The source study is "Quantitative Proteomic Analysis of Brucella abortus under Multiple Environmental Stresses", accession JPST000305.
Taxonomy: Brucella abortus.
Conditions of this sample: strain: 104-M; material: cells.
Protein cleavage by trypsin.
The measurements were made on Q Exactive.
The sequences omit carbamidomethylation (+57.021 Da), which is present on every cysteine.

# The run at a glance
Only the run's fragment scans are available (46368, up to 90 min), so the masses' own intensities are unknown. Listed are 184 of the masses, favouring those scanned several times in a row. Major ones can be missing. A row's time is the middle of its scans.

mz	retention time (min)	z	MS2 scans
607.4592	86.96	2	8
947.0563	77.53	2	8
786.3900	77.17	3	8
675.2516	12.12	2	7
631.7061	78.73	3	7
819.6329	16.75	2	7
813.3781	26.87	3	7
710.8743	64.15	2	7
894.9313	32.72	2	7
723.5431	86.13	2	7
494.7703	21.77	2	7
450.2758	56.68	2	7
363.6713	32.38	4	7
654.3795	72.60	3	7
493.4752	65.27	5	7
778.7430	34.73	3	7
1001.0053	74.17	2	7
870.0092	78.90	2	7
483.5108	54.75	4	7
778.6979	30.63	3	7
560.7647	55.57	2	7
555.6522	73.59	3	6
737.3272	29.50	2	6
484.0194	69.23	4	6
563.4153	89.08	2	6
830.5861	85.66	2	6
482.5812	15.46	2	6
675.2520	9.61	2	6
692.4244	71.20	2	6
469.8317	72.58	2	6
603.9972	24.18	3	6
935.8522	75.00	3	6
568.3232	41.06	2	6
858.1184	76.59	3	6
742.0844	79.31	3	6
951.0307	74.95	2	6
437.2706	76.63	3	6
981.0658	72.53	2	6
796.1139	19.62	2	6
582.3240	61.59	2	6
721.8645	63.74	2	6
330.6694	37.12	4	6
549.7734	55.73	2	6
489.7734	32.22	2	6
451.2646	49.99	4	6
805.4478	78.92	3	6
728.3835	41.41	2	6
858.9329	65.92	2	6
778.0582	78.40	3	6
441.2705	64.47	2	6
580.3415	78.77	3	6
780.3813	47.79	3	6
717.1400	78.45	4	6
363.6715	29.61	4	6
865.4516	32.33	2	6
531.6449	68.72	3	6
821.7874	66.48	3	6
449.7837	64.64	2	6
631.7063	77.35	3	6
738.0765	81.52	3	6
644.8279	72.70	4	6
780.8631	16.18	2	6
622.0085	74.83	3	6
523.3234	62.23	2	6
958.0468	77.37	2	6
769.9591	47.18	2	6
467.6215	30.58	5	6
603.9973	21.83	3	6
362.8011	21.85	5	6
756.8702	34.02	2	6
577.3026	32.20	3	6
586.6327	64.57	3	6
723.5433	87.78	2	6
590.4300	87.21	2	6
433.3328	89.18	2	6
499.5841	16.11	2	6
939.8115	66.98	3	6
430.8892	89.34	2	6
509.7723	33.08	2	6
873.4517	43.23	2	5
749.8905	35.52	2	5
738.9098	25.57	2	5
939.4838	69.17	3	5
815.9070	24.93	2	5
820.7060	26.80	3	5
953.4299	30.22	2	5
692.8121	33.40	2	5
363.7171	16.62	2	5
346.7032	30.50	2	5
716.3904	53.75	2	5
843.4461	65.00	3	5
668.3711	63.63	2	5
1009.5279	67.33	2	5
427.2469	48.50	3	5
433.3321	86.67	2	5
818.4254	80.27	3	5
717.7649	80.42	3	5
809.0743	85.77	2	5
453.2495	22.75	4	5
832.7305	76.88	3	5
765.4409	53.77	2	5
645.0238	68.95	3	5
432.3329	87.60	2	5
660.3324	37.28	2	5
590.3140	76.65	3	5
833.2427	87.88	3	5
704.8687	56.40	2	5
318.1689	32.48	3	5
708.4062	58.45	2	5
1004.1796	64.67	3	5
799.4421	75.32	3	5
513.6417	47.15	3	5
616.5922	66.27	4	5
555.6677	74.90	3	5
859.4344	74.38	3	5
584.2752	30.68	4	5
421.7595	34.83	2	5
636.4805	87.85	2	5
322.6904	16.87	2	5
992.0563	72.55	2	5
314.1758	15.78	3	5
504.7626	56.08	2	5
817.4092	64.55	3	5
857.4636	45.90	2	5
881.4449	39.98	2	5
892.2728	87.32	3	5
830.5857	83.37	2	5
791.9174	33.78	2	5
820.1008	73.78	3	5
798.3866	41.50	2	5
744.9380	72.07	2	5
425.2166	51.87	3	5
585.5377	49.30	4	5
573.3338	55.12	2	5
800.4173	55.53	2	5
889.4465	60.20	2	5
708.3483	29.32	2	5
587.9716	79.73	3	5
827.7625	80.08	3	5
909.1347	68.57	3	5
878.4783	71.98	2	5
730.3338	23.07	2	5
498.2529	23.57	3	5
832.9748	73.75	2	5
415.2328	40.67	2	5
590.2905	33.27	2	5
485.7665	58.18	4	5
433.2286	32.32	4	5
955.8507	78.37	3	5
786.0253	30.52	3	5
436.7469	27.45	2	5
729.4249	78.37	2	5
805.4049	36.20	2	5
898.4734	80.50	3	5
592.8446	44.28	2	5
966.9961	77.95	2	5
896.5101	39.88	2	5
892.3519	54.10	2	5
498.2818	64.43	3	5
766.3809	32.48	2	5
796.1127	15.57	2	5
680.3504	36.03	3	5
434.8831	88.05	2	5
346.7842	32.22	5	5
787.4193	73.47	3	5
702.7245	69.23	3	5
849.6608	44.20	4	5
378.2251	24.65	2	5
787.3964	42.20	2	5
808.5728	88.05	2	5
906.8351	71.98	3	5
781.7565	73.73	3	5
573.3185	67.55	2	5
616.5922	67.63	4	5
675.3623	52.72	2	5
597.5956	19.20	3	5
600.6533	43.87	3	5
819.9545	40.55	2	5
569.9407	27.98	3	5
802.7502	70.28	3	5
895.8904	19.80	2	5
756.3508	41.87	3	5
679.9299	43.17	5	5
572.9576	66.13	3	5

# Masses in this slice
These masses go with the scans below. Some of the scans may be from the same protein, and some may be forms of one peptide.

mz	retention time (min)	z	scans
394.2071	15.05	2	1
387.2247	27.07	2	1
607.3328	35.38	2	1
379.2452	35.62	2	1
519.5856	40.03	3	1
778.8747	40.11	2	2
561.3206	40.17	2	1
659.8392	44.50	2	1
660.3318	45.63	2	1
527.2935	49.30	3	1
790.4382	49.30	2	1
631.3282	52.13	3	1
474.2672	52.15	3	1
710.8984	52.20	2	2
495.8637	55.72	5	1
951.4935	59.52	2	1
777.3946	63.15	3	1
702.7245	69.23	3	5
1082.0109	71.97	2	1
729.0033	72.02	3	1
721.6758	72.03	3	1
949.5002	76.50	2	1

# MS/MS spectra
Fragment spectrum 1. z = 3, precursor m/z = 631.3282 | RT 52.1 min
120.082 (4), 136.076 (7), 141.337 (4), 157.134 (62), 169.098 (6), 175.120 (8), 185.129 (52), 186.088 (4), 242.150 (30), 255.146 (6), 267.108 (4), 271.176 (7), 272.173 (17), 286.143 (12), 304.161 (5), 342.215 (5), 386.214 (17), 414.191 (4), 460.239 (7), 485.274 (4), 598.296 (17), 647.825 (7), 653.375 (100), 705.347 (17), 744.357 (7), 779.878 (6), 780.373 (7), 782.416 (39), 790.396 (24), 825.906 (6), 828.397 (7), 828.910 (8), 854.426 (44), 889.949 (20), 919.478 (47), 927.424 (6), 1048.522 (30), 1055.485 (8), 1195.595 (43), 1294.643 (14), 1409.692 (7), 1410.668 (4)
Peptide: LAGAGLDVFEHEPAVNPR
Assignment confidence: 0.99
Source protein: D-isomer specific 2-hydroxyacid dehydrogenases family protein (BruAb1_2150, Q57A89)
Peak annotations: y6 653.375, a2 157.134, b2 185.129, y8 919.478, y16(2+) 854.426, y10 1195.595, y7 782.416, b3 242.150, y9 1048.522, y14(2+) 790.396, y17(2+) 889.949, y3 386.214, y10(2+) 598.296, y2 272.173, y12(2+) 705.347, y11 1294.643, int. GLD 286.143, y1 175.120, y12 1409.692, y11(2+) 647.825, y8(2+) 460.239, int. PA 169.098, y15(2+) 825.906, y2-NH3 255.146, int. EH 267.108, imm F 120.082, int. GAG 186.088

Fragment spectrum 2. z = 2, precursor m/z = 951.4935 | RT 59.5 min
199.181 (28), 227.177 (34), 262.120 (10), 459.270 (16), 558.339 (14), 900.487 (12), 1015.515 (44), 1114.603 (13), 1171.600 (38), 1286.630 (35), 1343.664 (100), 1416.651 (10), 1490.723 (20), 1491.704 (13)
Peptide: LIANFGN(deam)GVDNIDVAAAAR
Assignment confidence: 0.99
Source protein: D-isomer specific 2-hydroxyacid dehydrogenases family protein (BruAb1_2150, Q57A89)
Peak annotations: y14 1343.664, y10 1015.515, y12 1171.600, y13 1286.630, b2 227.177, a2 199.181, y15 1490.723, y5 459.270, y6 558.339, y11 1114.603, y9 900.487, int. NF 262.120

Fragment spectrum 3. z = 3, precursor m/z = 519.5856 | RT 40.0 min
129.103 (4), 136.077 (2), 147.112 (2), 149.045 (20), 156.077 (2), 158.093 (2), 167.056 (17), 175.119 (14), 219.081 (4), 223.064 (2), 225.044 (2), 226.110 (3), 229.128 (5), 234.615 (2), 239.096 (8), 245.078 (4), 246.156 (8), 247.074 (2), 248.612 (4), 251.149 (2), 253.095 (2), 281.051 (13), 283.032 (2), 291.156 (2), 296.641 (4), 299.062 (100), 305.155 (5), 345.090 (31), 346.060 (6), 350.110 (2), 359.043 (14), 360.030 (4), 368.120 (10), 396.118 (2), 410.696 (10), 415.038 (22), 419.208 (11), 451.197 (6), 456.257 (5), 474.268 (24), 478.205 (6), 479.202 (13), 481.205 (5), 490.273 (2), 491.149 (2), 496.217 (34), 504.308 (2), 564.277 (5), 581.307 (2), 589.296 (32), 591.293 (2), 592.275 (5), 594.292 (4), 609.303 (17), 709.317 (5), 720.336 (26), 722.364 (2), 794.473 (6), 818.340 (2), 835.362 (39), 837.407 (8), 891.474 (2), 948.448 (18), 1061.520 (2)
Peptide: KDDHLLDMDEVAR
Assignment confidence: 0.99
Source protein: Serine hydroxymethyltransferase (glyA, Q57DY5)
Peak annotations: y7 835.362, b4 496.217, y5 589.296, y6 720.336, y4 474.268, y8 948.448, b5 609.303, y1 175.119, b7(2+) 419.208, b7-NH3(2+) 410.696, int. DDH 368.120, y2 246.156, b7 837.407, b4-H2O 478.205, b5-NH3 592.275, b5(2+) 305.155, int. DDHL 481.205, y4-H2O 456.257, y2-NH3 229.128, b4(2+) 248.612, int. DE 245.078, b5-NH3(2+) 296.641, int. DM-CO 219.081, a5 581.307, y1-NH3 158.093, b5-H2O 591.293, int. HL 251.149, int. DH 253.095, int. DM 247.074, y7-NH3 818.340, int. DMDE 491.149

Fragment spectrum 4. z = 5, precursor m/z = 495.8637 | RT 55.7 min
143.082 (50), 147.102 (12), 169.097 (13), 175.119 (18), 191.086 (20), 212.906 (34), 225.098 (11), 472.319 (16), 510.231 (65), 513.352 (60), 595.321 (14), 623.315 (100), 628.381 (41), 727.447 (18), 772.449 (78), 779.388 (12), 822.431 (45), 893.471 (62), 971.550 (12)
Peptide: SHGLDIVSGGTDNHLMLVDLRPK with an M+1 precursor
Assignment confidence: 0.90
Source protein: Serine hydroxymethyltransferase (glyA, Q57DY5)
Peak annotations: b6 623.315, b5 510.231, y4 513.352, y5 628.381, y6 727.447, a6 595.321, b2 225.098

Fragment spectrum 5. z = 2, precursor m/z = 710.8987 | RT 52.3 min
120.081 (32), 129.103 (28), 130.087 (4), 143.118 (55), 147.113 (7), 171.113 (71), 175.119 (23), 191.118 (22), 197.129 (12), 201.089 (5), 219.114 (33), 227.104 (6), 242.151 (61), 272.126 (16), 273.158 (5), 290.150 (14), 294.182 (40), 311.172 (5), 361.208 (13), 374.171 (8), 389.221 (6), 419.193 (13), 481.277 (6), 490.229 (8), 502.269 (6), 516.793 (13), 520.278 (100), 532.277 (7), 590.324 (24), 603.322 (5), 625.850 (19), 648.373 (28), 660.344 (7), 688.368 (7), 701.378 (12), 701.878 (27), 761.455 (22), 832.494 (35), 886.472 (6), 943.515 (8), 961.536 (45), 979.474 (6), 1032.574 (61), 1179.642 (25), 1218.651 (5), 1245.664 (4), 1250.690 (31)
Peptide: AVAFAEALKPEFK
Assignment confidence: 0.99
Source protein: Serine hydroxymethyltransferase (glyA, Q57DY5)
Peak annotations: y4 520.278, b2 171.113, y9 1032.574, b3 242.151, a2 143.118, y8 961.536, y2 294.182, y7 832.494, int. AF 219.114, imm F 120.081, y11 1250.690, y1-H2O 129.103, y5 648.373, y10 1179.642, y10(2+) 590.324, int. AF-CO 191.118, y6 761.455, y11(2+) 625.850, int. AEA 272.126, int. AFA 290.150, int. AFAE 419.193, y9(2+) 516.793, int. PEF 374.171, y1 147.113, int. PE 227.104, y8(2+) 481.277, y4-H2O 502.269, b4 389.221, int. AE 201.089, y1-NH3 130.087

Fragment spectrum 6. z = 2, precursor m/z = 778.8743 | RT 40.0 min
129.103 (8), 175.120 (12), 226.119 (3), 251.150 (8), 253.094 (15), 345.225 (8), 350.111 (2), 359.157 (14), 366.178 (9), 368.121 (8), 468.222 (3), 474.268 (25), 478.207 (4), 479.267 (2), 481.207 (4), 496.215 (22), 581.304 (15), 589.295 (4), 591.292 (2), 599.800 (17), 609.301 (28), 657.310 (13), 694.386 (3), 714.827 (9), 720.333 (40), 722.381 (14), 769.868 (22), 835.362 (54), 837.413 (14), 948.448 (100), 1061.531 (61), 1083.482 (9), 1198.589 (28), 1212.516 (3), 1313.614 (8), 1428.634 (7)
The same neutral mass as scan 3, in a different charge state and at about the same time. Shared peaks include scan 3's b5, b7, y1, y4, y5, y6, y7 and y8.
Peptide: KDDHLLDMDEVAR
Assignment confidence: 0.99
Source protein: Serine hydroxymethyltransferase (glyA, Q57DY5)
Peak annotations: y8 948.448, y9 1061.531, y7 835.362, y6 720.333, b5 609.301, y10 1198.589, y4 474.268, b4 496.215, precursor-H2O(2+) 769.868, y10(2+) 599.800, int. DH 253.094, a5 581.304, b3 359.157, b6 722.381, b7 837.413, y11(2+) 657.310, y1 175.120, int. DHL 366.178, b9 1083.482, y12(2+) 714.827, y3 345.225, int. HL 251.150, int. DDH 368.121, y11 1313.614, y12 1428.634, b4-H2O 478.207, y5 589.295, int. DDHL 481.207, b2-H2O 226.119, a6 694.386, b10 1212.516, a4 468.222, b5-H2O 591.292

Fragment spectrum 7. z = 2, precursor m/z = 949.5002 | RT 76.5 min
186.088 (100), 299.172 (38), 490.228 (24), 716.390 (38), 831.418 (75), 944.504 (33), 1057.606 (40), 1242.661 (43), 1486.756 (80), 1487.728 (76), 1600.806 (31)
Peptide: GQIIDENALIDLIEEGR
Assignment confidence: 0.99
Source protein: D-isomer specific 2-hydroxyacid dehydrogenases family protein (BruAb1_2150, Q57A89)
Peak annotations: b2 186.088, y13 1486.756, y7 831.418, y11 1242.661, y9 1057.606, y6 716.390, b3 299.172, y8 944.504, y4 490.228

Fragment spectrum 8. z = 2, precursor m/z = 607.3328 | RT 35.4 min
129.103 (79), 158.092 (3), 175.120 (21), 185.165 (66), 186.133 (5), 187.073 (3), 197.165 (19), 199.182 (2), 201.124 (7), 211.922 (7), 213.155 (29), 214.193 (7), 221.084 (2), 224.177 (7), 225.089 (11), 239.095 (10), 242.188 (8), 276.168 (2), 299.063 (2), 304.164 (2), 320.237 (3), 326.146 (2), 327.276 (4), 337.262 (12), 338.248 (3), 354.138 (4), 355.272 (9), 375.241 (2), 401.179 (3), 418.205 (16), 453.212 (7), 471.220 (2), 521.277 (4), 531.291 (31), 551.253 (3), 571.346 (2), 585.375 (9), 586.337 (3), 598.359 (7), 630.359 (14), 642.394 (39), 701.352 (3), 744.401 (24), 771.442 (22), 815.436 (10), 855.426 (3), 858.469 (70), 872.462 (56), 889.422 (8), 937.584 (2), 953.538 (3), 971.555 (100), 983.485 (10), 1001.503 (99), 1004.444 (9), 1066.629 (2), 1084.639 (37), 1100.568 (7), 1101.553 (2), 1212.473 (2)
Peptide: LVEGANVINER
Assignment confidence: 0.99
Source protein: D-isomer specific 2-hydroxyacid dehydrogenases family protein (BruAb1_2150, Q57A89)
Peak annotations: y9 1001.503, a2 185.165, y8 872.462, y4 531.291, y6 744.401, y1 175.120, y3 418.205, y5 630.359, y9-H2O 983.485, y7 815.436, y10 1100.568, y3-NH3 401.179, y1-NH3 158.092, y2 304.164
Apparently also in the isolation window: KLLSEGPIVTR, charge 2, m/z 606.87; its peaks: b2 242.188, y2 276.168, b3 355.272, b5 571.346, y5 585.375, y6 642.394, y7 771.442, y8 858.469, y9 971.555, y10 1084.639

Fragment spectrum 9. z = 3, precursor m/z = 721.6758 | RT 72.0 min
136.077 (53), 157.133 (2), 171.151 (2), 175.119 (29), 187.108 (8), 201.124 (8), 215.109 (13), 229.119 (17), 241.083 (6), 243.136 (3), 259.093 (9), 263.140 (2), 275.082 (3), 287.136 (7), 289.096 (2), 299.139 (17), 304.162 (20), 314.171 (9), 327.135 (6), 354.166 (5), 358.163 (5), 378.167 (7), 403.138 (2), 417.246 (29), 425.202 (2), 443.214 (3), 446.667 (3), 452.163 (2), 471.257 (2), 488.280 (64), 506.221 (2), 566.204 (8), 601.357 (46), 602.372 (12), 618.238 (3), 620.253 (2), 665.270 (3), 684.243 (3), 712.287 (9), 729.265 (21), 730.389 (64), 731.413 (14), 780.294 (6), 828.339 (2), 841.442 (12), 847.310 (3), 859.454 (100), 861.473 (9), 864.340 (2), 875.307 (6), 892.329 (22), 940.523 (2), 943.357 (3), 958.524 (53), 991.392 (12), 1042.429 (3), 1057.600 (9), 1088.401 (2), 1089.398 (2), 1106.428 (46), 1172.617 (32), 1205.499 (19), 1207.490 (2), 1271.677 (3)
Peptide: YYGGCQYVDVVEELAIER
Assignment confidence: 0.99
Source protein: Serine hydroxymethyltransferase (glyA, Q57DY5)
Peak annotations: y7 859.454, y4 488.280, imm Y 136.077, y8 958.524, b9 1106.428, y10 1172.617, y1 175.119, y3 417.246, b7 892.329, b6 729.265, y2 304.162, b10 1205.499, int. VE 229.119, a2 299.139, y7-H2O 841.442, b8 991.392, int. EE 259.093, y9 1057.600, int. VDV 314.171, int. VE-CO 201.124, y2-NH3 287.136, int. YVD 378.167, b7-NH3 875.307, int. EE-H2O 241.083, b2 327.135, int. VEE 358.163, int. EL 243.136, y11 1271.677, int. DVVE 443.214, int. GGC 275.082, a7 864.340, int. CQ 289.096, y4-NH3 471.257, b9-NH3 1089.398, int. GGCQ 403.138, int. YV 263.140, int. CQY 452.163, b9-H2O 1088.401, y8-H2O 940.523

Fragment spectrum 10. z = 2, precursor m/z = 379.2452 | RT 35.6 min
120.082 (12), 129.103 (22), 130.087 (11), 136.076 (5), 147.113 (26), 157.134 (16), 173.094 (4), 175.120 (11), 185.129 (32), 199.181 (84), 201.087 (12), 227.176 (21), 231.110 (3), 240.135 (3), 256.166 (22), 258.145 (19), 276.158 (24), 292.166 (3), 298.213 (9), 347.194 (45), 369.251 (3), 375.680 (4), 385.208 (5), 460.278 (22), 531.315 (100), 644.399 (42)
Peptide: LLALAEK
Assignment confidence: 0.99
Source protein: D-isomer specific 2-hydroxyacid dehydrogenases family protein (BruAb1_2150, Q57A89)
Peak annotations: y5 531.315, a2 199.181, y3 347.194, y6 644.399, int. LA 185.129, y1 147.113, y2 276.158, int. ALA 256.166, y4 460.278, y1-H2O 129.103, b2 227.176, y2-H2O 258.145, int. LA-CO 157.134, int. AE 201.087, y1-NH3 130.087, b3 298.213, int. ALAE 385.208, int. AE-CO 173.094, int. LALA 369.251

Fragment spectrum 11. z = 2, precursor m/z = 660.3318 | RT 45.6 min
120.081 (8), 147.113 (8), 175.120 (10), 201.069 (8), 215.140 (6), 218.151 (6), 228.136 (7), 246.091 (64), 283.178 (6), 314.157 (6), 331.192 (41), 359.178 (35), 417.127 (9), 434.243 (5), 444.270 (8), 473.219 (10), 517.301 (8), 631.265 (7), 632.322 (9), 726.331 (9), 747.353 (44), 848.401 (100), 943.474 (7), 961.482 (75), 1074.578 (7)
Peptide: GGMILTN(deam)DADIAK
Assignment confidence: 0.98
Source protein: Serine hydroxymethyltransferase (glyA, Q57DY5)
Peak annotations: y8 848.401, y9 961.482, b3 246.091, y7 747.353, b4 359.178, int. N(deam)DAD 417.127, y6 632.322, y5 517.301, y1 147.113, y9-H2O 943.474, y10 1074.578, y2 218.151, int. LT 215.140

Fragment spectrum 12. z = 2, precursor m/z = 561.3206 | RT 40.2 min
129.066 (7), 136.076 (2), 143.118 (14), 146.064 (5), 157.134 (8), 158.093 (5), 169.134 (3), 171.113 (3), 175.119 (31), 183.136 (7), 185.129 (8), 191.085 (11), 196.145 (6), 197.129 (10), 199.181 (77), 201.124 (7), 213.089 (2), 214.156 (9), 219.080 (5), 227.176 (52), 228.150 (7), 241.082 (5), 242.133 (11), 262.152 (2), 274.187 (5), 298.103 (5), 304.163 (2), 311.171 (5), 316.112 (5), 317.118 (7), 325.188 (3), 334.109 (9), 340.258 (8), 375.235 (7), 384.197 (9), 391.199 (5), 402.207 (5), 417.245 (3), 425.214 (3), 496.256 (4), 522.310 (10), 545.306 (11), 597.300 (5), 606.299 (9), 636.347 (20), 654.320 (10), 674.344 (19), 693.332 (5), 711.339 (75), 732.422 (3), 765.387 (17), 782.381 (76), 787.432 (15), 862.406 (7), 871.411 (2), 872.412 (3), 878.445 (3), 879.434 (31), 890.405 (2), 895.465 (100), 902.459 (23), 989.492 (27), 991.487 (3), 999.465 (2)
Peptide: LILAGGTAYSR
Assignment confidence: 0.99
Source protein: Serine hydroxymethyltransferase (glyA, Q57DY5)
Peak annotations: y9 895.465, a2 199.181, y8 782.381, y7 711.339, b2 227.176, y1 175.119, y6 654.320, b3 340.258, int. LA-CO 157.134, int. LA 185.129, int. AG 129.066, y1-NH3 158.093, y7-H2O 693.332, y5 597.300, y4 496.256, y9-NH3 878.445, y3 425.214, y2 262.152, imm Y 136.076

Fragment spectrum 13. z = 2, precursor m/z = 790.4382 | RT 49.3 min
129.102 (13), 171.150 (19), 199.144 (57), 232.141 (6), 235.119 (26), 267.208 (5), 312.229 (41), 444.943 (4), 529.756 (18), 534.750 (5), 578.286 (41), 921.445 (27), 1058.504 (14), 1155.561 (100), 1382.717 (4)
Peptide: VVLLPHMGSATIEGR
Assignment confidence: 0.90
Source protein: D-isomer specific 2-hydroxyacid dehydrogenases family protein (BruAb1_2150, Q57A89)
Peak annotations: y11 1155.561, b2 199.144, b3 312.229, y11(2+) 578.286, y9 921.445, int. PH 235.119, a2 171.150, y10(2+) 529.756, y10 1058.504, y2 232.141

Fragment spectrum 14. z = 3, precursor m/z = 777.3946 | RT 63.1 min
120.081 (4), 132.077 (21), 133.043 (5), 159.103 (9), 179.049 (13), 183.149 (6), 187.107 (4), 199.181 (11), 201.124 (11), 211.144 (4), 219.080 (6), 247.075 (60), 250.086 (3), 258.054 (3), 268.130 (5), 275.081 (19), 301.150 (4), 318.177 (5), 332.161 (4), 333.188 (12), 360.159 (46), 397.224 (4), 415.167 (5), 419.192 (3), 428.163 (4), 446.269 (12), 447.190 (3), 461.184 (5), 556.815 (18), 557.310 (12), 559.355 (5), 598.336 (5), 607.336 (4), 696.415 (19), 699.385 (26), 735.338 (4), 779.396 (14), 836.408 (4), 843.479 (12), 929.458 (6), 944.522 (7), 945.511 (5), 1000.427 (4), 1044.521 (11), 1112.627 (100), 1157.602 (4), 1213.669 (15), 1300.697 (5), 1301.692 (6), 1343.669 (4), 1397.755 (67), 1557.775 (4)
Peptide: MDIISVNCPSTPATFHLLSAR
Assignment confidence: 0.99
Source protein: D-isomer specific 2-hydroxyacid dehydrogenases family protein (BruAb1_2150, Q57A89)
Peak annotations: y10 1112.627, y13 1397.755, b2 247.075, b3 360.159, y13(2+) 699.385, y6 696.415, int. NC 275.081, y10(2+) 556.815, y11 1213.669, y14(2+) 779.396, y4 446.269, y3 333.188, y7 843.479, int. IS 201.124, y8 944.522, y12+i 1301.692, a2 219.080, y17(2+) 929.458, imm C(cam) 133.043, y12 1300.697, y5 559.355, y11-H2O(2+) 598.336, int. SVNC 461.184, int. SVN 301.150, y11(2+) 607.336, int. SV 187.107, y14 1557.775, a3 332.161, y15(2+) 836.408, imm F 120.081

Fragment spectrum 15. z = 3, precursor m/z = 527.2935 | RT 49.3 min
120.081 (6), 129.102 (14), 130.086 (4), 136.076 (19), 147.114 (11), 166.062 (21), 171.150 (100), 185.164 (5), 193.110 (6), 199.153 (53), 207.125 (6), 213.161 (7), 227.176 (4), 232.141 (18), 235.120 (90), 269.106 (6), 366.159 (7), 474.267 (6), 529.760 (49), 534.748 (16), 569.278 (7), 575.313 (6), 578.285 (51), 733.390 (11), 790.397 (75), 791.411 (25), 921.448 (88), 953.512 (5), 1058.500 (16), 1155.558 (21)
The same neutral mass as scan 13, in a different charge state and at about the same time. Recurring here: that scan's y2, y9, y10, y10(2+), y11 and y11(2+).
Peptide: VVLLPHMGSATIEGR
Assignment confidence: 0.99
Source protein: D-isomer specific 2-hydroxyacid dehydrogenases family protein (BruAb1_2150, Q57A89)
Peak annotations: a2 171.150, int. PH 235.120, y9 921.448, y8 790.397, y11(2+) 578.285, y10(2+) 529.760, y11 1155.558, y2 232.141, y10 1058.500, y7 733.390, int. PHM 366.159, y11-H2O(2+) 569.278, int. VL 213.161, int. HM 269.106, y4 474.267, y5 575.313, int. PH-CO 207.125, int. VL-CO 185.164, int. LL 227.176

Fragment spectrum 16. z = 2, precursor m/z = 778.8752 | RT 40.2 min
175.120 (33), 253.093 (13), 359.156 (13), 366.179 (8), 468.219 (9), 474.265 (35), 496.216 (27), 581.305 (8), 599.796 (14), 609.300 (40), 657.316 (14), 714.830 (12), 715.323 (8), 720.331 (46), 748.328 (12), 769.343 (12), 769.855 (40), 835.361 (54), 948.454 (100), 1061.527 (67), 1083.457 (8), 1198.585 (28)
Same neutral mass as scan 3, in a different charge state and at about the same time. The peaks in common include scan 3's b4, b5, y1, y4, y6, y7 and y8.
Peptide: KDDHLLDMDEVAR
Assignment confidence: 0.99
Source protein: Serine hydroxymethyltransferase (glyA, Q57DY5)
Peak annotations: y8 948.454, y9 1061.527, y7 835.361, y6 720.331, b5 609.300, precursor-H2O(2+) 769.855, y4 474.265, y1 175.120, y10 1198.585, b4 496.216, y11(2+) 657.316, y10(2+) 599.796, b3 359.156, int. DH 253.093, y12(2+) 714.830, a4 468.219, b9 1083.457, a5 581.305, int. DHL 366.179

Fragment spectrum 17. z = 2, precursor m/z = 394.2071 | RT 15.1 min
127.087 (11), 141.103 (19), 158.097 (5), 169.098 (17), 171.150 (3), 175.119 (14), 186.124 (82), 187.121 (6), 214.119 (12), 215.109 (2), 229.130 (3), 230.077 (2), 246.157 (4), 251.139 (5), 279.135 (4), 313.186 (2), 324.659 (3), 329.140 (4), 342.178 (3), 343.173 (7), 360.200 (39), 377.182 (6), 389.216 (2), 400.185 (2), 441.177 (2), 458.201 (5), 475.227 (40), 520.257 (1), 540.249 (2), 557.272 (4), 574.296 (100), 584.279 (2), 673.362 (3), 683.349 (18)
Peptide: NVVDNAR
Assignment confidence: 0.99
Source protein: Serine hydroxymethyltransferase (glyA, Q57DY5)
Peak annotations: y5 574.296, a2 186.124, y4 475.227, y3 360.200, y1 175.119, b2 214.119, y3-NH3 343.173, y4-NH3 458.201, y5-NH3(2+) 279.135, y5-NH3 557.272, y2 246.157, y6 673.362, y2-NH3 229.130, int. VDNA 400.185, b3 313.186, int. DN 230.077

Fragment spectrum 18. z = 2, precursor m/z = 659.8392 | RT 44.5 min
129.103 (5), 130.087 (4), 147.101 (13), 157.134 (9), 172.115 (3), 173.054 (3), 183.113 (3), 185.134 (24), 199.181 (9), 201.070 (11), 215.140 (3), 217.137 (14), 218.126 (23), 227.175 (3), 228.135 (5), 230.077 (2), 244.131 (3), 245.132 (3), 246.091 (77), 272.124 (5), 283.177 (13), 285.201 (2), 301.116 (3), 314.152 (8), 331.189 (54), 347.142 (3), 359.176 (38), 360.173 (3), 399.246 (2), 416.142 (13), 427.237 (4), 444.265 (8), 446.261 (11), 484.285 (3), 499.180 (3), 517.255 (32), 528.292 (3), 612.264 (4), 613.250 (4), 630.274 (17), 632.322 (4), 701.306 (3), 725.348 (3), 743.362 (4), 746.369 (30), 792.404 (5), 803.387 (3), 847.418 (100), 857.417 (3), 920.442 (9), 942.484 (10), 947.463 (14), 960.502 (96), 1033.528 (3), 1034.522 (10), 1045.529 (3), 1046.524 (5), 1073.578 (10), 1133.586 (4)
Against scan 11, this peptide measures about 0.99 Da lighter. The peaks in common include scan 11's b3, b4 and y6. Shifted by that mass: scan 11's y7 to 746.369, y8 to 847.418, y9 to 960.502, y10 to 1073.578.
Peptide: GGMILTNDADIAK
Assignment confidence: 0.99
Source protein: Serine hydroxymethyltransferase (glyA, Q57DY5)
Peak annotations: y8 847.418, y9 960.502, b3 246.091, b4 359.176, y7 746.369, int. MI-CO 217.137, int. NDAD 416.142, y4 446.261, y10 1073.578, y9-H2O 942.484, int. IL-CO 199.181, y1-H2O 129.103, y6 632.322, y1-NH3 130.087, int. LT 215.140, y10-H2O(2+) 528.292, int. MI 245.132, int. IL 227.175, int. NDA 301.116, int. ND 230.077

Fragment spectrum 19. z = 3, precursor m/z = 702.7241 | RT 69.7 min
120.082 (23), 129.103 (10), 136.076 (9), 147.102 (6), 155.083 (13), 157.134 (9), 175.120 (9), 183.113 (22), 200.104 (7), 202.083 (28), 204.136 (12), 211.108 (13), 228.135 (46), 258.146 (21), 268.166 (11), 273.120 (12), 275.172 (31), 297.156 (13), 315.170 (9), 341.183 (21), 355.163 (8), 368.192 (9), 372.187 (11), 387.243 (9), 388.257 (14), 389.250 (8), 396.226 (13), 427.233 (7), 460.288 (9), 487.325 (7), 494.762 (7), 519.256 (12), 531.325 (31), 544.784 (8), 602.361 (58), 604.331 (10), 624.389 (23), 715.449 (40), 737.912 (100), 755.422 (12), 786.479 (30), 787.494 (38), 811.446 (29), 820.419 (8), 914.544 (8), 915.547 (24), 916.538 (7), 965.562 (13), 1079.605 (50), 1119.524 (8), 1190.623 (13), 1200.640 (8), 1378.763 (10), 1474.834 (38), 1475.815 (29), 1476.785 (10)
Peptide: INSAVFPGLQGGPLMHVIAGK
Assignment confidence: 0.99
Source protein: Serine hydroxymethyltransferase (glyA, Q57DY5)
Peak annotations: y15(2+) 737.912, y11 1079.605, b2 228.135, y15 1474.834, y3 275.172, y16(2+) 811.446, int. NS 202.083, y6 624.389, imm F 120.082, y3-NH3 258.146, y4 388.257, y9 965.562, int. PG 155.083, b2-NH3 211.108, b3-H2O 297.156, int. PGLQ 396.226, y12-NH3 1190.623, y2 204.136, y7 755.422, int. NSA 273.120, int. PGL 268.166, int. NSAV 372.187, y12(2+) 604.331, y1-H2O 129.103, b4-H2O 368.192, b3 315.170, y5 487.325
Apparently also in the isolation window: VGAYGAALDANDAQALAAALTR, charge 3, m/z 701.70; its peaks: y1 175.120, y3 389.250, y4 460.288, b6 519.256, y5 531.325, y6 602.361, y7 715.449, y9 914.544

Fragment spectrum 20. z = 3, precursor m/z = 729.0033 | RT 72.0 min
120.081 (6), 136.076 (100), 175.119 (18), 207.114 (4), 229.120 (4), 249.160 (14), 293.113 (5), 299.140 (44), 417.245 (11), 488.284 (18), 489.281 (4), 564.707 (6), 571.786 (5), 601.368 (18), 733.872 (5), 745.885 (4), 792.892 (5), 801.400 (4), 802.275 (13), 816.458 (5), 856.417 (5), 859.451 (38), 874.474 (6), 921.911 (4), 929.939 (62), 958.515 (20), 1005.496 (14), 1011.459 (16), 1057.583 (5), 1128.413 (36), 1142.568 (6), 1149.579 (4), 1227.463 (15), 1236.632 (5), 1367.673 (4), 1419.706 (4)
Against scan 9, this peptide measures about 21.98 Da heavier. Recurring here: scan 9's y1, y3, y4, y7, y8 and y9. Shifted by that mass: scan 9's b9 to 1128.413, b10 to 1227.463.
Peptide: YYGGCQYVDVVEELAIER with a sodium ion in place of a proton (+21.982 Da); the site is not settled
Assignment confidence: 0.90
Source protein: Serine hydroxymethyltransferase (glyA, Q57DY5)
Peak annotations: imm Y 136.076, y16(2+) 929.939, a2 299.140, y7 859.451, b9 1128.413, y8 958.515, y1 175.119, y4 488.284, y5 601.368, y17(2+) 1011.459, b10 1227.463, y3 417.245, y13(2+) 792.892, y9 1057.583, int. VE 229.120

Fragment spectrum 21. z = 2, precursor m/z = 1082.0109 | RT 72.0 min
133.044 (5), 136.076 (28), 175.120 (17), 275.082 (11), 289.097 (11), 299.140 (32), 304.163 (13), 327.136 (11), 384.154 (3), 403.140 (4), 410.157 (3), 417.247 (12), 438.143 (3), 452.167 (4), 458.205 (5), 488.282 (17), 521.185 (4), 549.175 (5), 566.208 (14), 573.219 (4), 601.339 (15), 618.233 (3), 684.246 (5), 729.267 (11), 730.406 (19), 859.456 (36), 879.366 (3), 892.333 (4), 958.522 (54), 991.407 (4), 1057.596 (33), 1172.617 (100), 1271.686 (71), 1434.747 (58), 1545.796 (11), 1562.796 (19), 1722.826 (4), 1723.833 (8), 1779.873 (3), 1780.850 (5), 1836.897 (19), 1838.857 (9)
Same neutral mass as scan 9, in a different charge state and at about the same time. Shared peaks include that scan's y2, y3, y4, y7, y8, y9, y10 and y11.
Peptide: YYGGCQYVDVVEELAIER
Assignment confidence: 0.99
Source protein: Serine hydroxymethyltransferase (glyA, Q57DY5)
Peak annotations: y10 1172.617, y11 1271.686, y12 1434.747, y8 958.522, y7 859.456, y9 1057.596, a2 299.140, imm Y 136.076, y13 1562.796, y16 1836.897, y6 730.406, y1 175.120, y4 488.282, y2 304.163, y3 417.247, y13-NH3 1545.796, b2 327.136, b6 729.267, int. GGC 275.082, int. CQ 289.097, y14+i 1723.833, imm C(cam) 133.044, int. GGCQ 403.140, y14 1722.826, b8 991.407, b7 892.333, y15 1779.873, int. YGGC 438.143, b3 384.154

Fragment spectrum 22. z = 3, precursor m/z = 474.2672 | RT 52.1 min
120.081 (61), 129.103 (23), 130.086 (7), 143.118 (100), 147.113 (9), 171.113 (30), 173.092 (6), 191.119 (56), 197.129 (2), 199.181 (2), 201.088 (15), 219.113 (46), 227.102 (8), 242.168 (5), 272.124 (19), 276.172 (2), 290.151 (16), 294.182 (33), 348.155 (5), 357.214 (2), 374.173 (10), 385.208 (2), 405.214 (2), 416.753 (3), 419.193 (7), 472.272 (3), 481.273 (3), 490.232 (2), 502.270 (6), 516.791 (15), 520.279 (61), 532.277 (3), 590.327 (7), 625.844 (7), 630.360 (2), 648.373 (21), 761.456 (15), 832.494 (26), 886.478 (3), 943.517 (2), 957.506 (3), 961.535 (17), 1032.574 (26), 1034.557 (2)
The same neutral mass as scan 5, at another charge and at about the same time. Shared peaks include scan 5's y6, y7, y8, y8(2+), y9, y9(2+), y10(2+) and y11(2+).
Peptide: AVAFAEALKPEFK
Assignment confidence: 0.99
Source protein: Serine hydroxymethyltransferase (glyA, Q57DY5)
Peak annotations: a2 143.118, y4 520.279, imm F 120.081, int. AF-CO 191.119, int. AF 219.113, y2 294.182, b2 171.113, y7 832.494, y9 1032.574, y1-H2O 129.103, y5 648.373, int. AEA 272.124, y8 961.535, int. AFA 290.151, y6 761.456, y9(2+) 516.791, int. AE 201.088, int. PEF 374.173, y1 147.113, int. PE 227.102, y10(2+) 590.327, int. AFAE 419.193, y1-NH3 130.086, y11(2+) 625.844, y4-H2O 502.270, int. AE-CO 173.092, int. FAE 348.155, y8-H2O(2+) 472.272, y8(2+) 481.273, y7(2+) 416.753, int. AEAL 385.208, y2-H2O 276.172, y3-H2O 405.214, y5-H2O 630.360

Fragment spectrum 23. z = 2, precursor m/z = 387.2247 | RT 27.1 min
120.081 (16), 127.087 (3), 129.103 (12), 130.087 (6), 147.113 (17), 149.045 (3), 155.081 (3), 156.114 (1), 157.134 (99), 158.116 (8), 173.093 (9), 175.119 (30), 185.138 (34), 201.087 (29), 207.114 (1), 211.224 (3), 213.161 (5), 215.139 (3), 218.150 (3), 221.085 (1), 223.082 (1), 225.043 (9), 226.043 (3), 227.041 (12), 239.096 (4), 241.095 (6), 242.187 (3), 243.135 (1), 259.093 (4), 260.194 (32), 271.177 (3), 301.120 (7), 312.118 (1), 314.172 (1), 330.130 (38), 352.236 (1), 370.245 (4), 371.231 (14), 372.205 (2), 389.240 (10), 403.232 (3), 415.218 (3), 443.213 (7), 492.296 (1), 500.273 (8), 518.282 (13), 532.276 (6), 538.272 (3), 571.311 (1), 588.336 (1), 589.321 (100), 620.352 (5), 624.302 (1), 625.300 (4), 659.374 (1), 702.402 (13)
Peptide: ALAEELK
Assignment confidence: 0.50
Other candidates: ALAEEIK (confidence 0.50)
The I/L forms fit the peaks equally well.
Source protein: Serine hydroxymethyltransferase (glyA, Q57DY5)
Peak annotations for the leading candidate: y5 589.321, a2 157.134, int. AEE 330.130, y2 260.194, int. AE 201.087, y1 147.113, y3-H2O 371.231, y6 702.402, y4 518.282, y1-H2O 129.103, y3 389.240, int. AE-CO 173.093, y4-H2O 500.273, int. LAEE 443.213, y1-NH3 130.087, int. EE 259.093, int. EL-CO 215.139, y2-H2O 242.187, int. EL 243.135, int. LAE 314.172, y5-H2O 571.311, int. AEE-H2O 312.118

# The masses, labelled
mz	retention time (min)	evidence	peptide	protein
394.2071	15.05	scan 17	NVVDNAR	glyA
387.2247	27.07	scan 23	ALAEELK (I or L uncertain)	glyA
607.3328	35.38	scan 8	LVEGANVINER	D-isomer specific 2-hydroxyacid dehydrogenases family protein (Q57A89)
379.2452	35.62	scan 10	LLALAEK	D-isomer specific 2-hydroxyacid dehydrogenases family protein (Q57A89)
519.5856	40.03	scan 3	KDDHLLDMDEVAR	glyA
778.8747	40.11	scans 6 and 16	KDDHLLDMDEVAR	glyA
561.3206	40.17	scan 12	LILAGGTAYSR	glyA
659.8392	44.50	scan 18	GGMILTNDADIAK	glyA
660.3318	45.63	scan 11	GGMILTN(deam)DADIAK	glyA
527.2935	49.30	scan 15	VVLLPHMGSATIEGR	D-isomer specific 2-hydroxyacid dehydrogenases family protein (Q57A89)
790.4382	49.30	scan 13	VVLLPHMGSATIEGR	D-isomer specific 2-hydroxyacid dehydrogenases family protein (Q57A89)
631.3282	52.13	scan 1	LAGAGLDVFEHEPAVNPR	D-isomer specific 2-hydroxyacid dehydrogenases family protein (Q57A89)
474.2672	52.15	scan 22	AVAFAEALKPEFK	glyA
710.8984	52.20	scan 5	AVAFAEALKPEFK	glyA
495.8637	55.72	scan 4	SHGLDIVSGGTDNHLMLVDLRPK with an M+1 precursor	glyA
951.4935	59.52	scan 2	LIANFGN(deam)GVDNIDVAAAAR	D-isomer specific 2-hydroxyacid dehydrogenases family protein (Q57A89)
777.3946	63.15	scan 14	MDIISVNCPSTPATFHLLSAR	D-isomer specific 2-hydroxyacid dehydrogenases family protein (Q57A89)
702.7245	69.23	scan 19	INSAVFPGLQGGPLMHVIAGK	glyA
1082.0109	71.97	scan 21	YYGGCQYVDVVEELAIER	glyA
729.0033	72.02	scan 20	YYGGCQYVDVVEELAIER with a sodium ion in place of a proton (+21.982 Da) (unlocalised)	glyA
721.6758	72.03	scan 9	YYGGCQYVDVVEELAIER	glyA
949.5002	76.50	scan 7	GQIIDENALIDLIEEGR	D-isomer specific 2-hydroxyacid dehydrogenases family protein (Q57A89)

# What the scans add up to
- Scans 1, 2, 7, 8, 10, 13, 14 and 15: 7 peptides of D-isomer specific 2-hydroxyacid dehydrogenases family protein (BruAb1_2150, Q57A89). These scans cover residues 75-93, 124-134, 210-230, 247-288 and 291-305 of its 334 residues.
- Scans 3, 4, 5, 6, 9, 11, 12, 16, 17, 18, 19, 20, 21, 22 and 23: 9 peptides of Serine hydroxymethyltransferase (glyA, Q57DY5). These scans cover residues 76-93, 161-173, 182-192, 249-261, 263-296 and 301-337 of its 438 residues.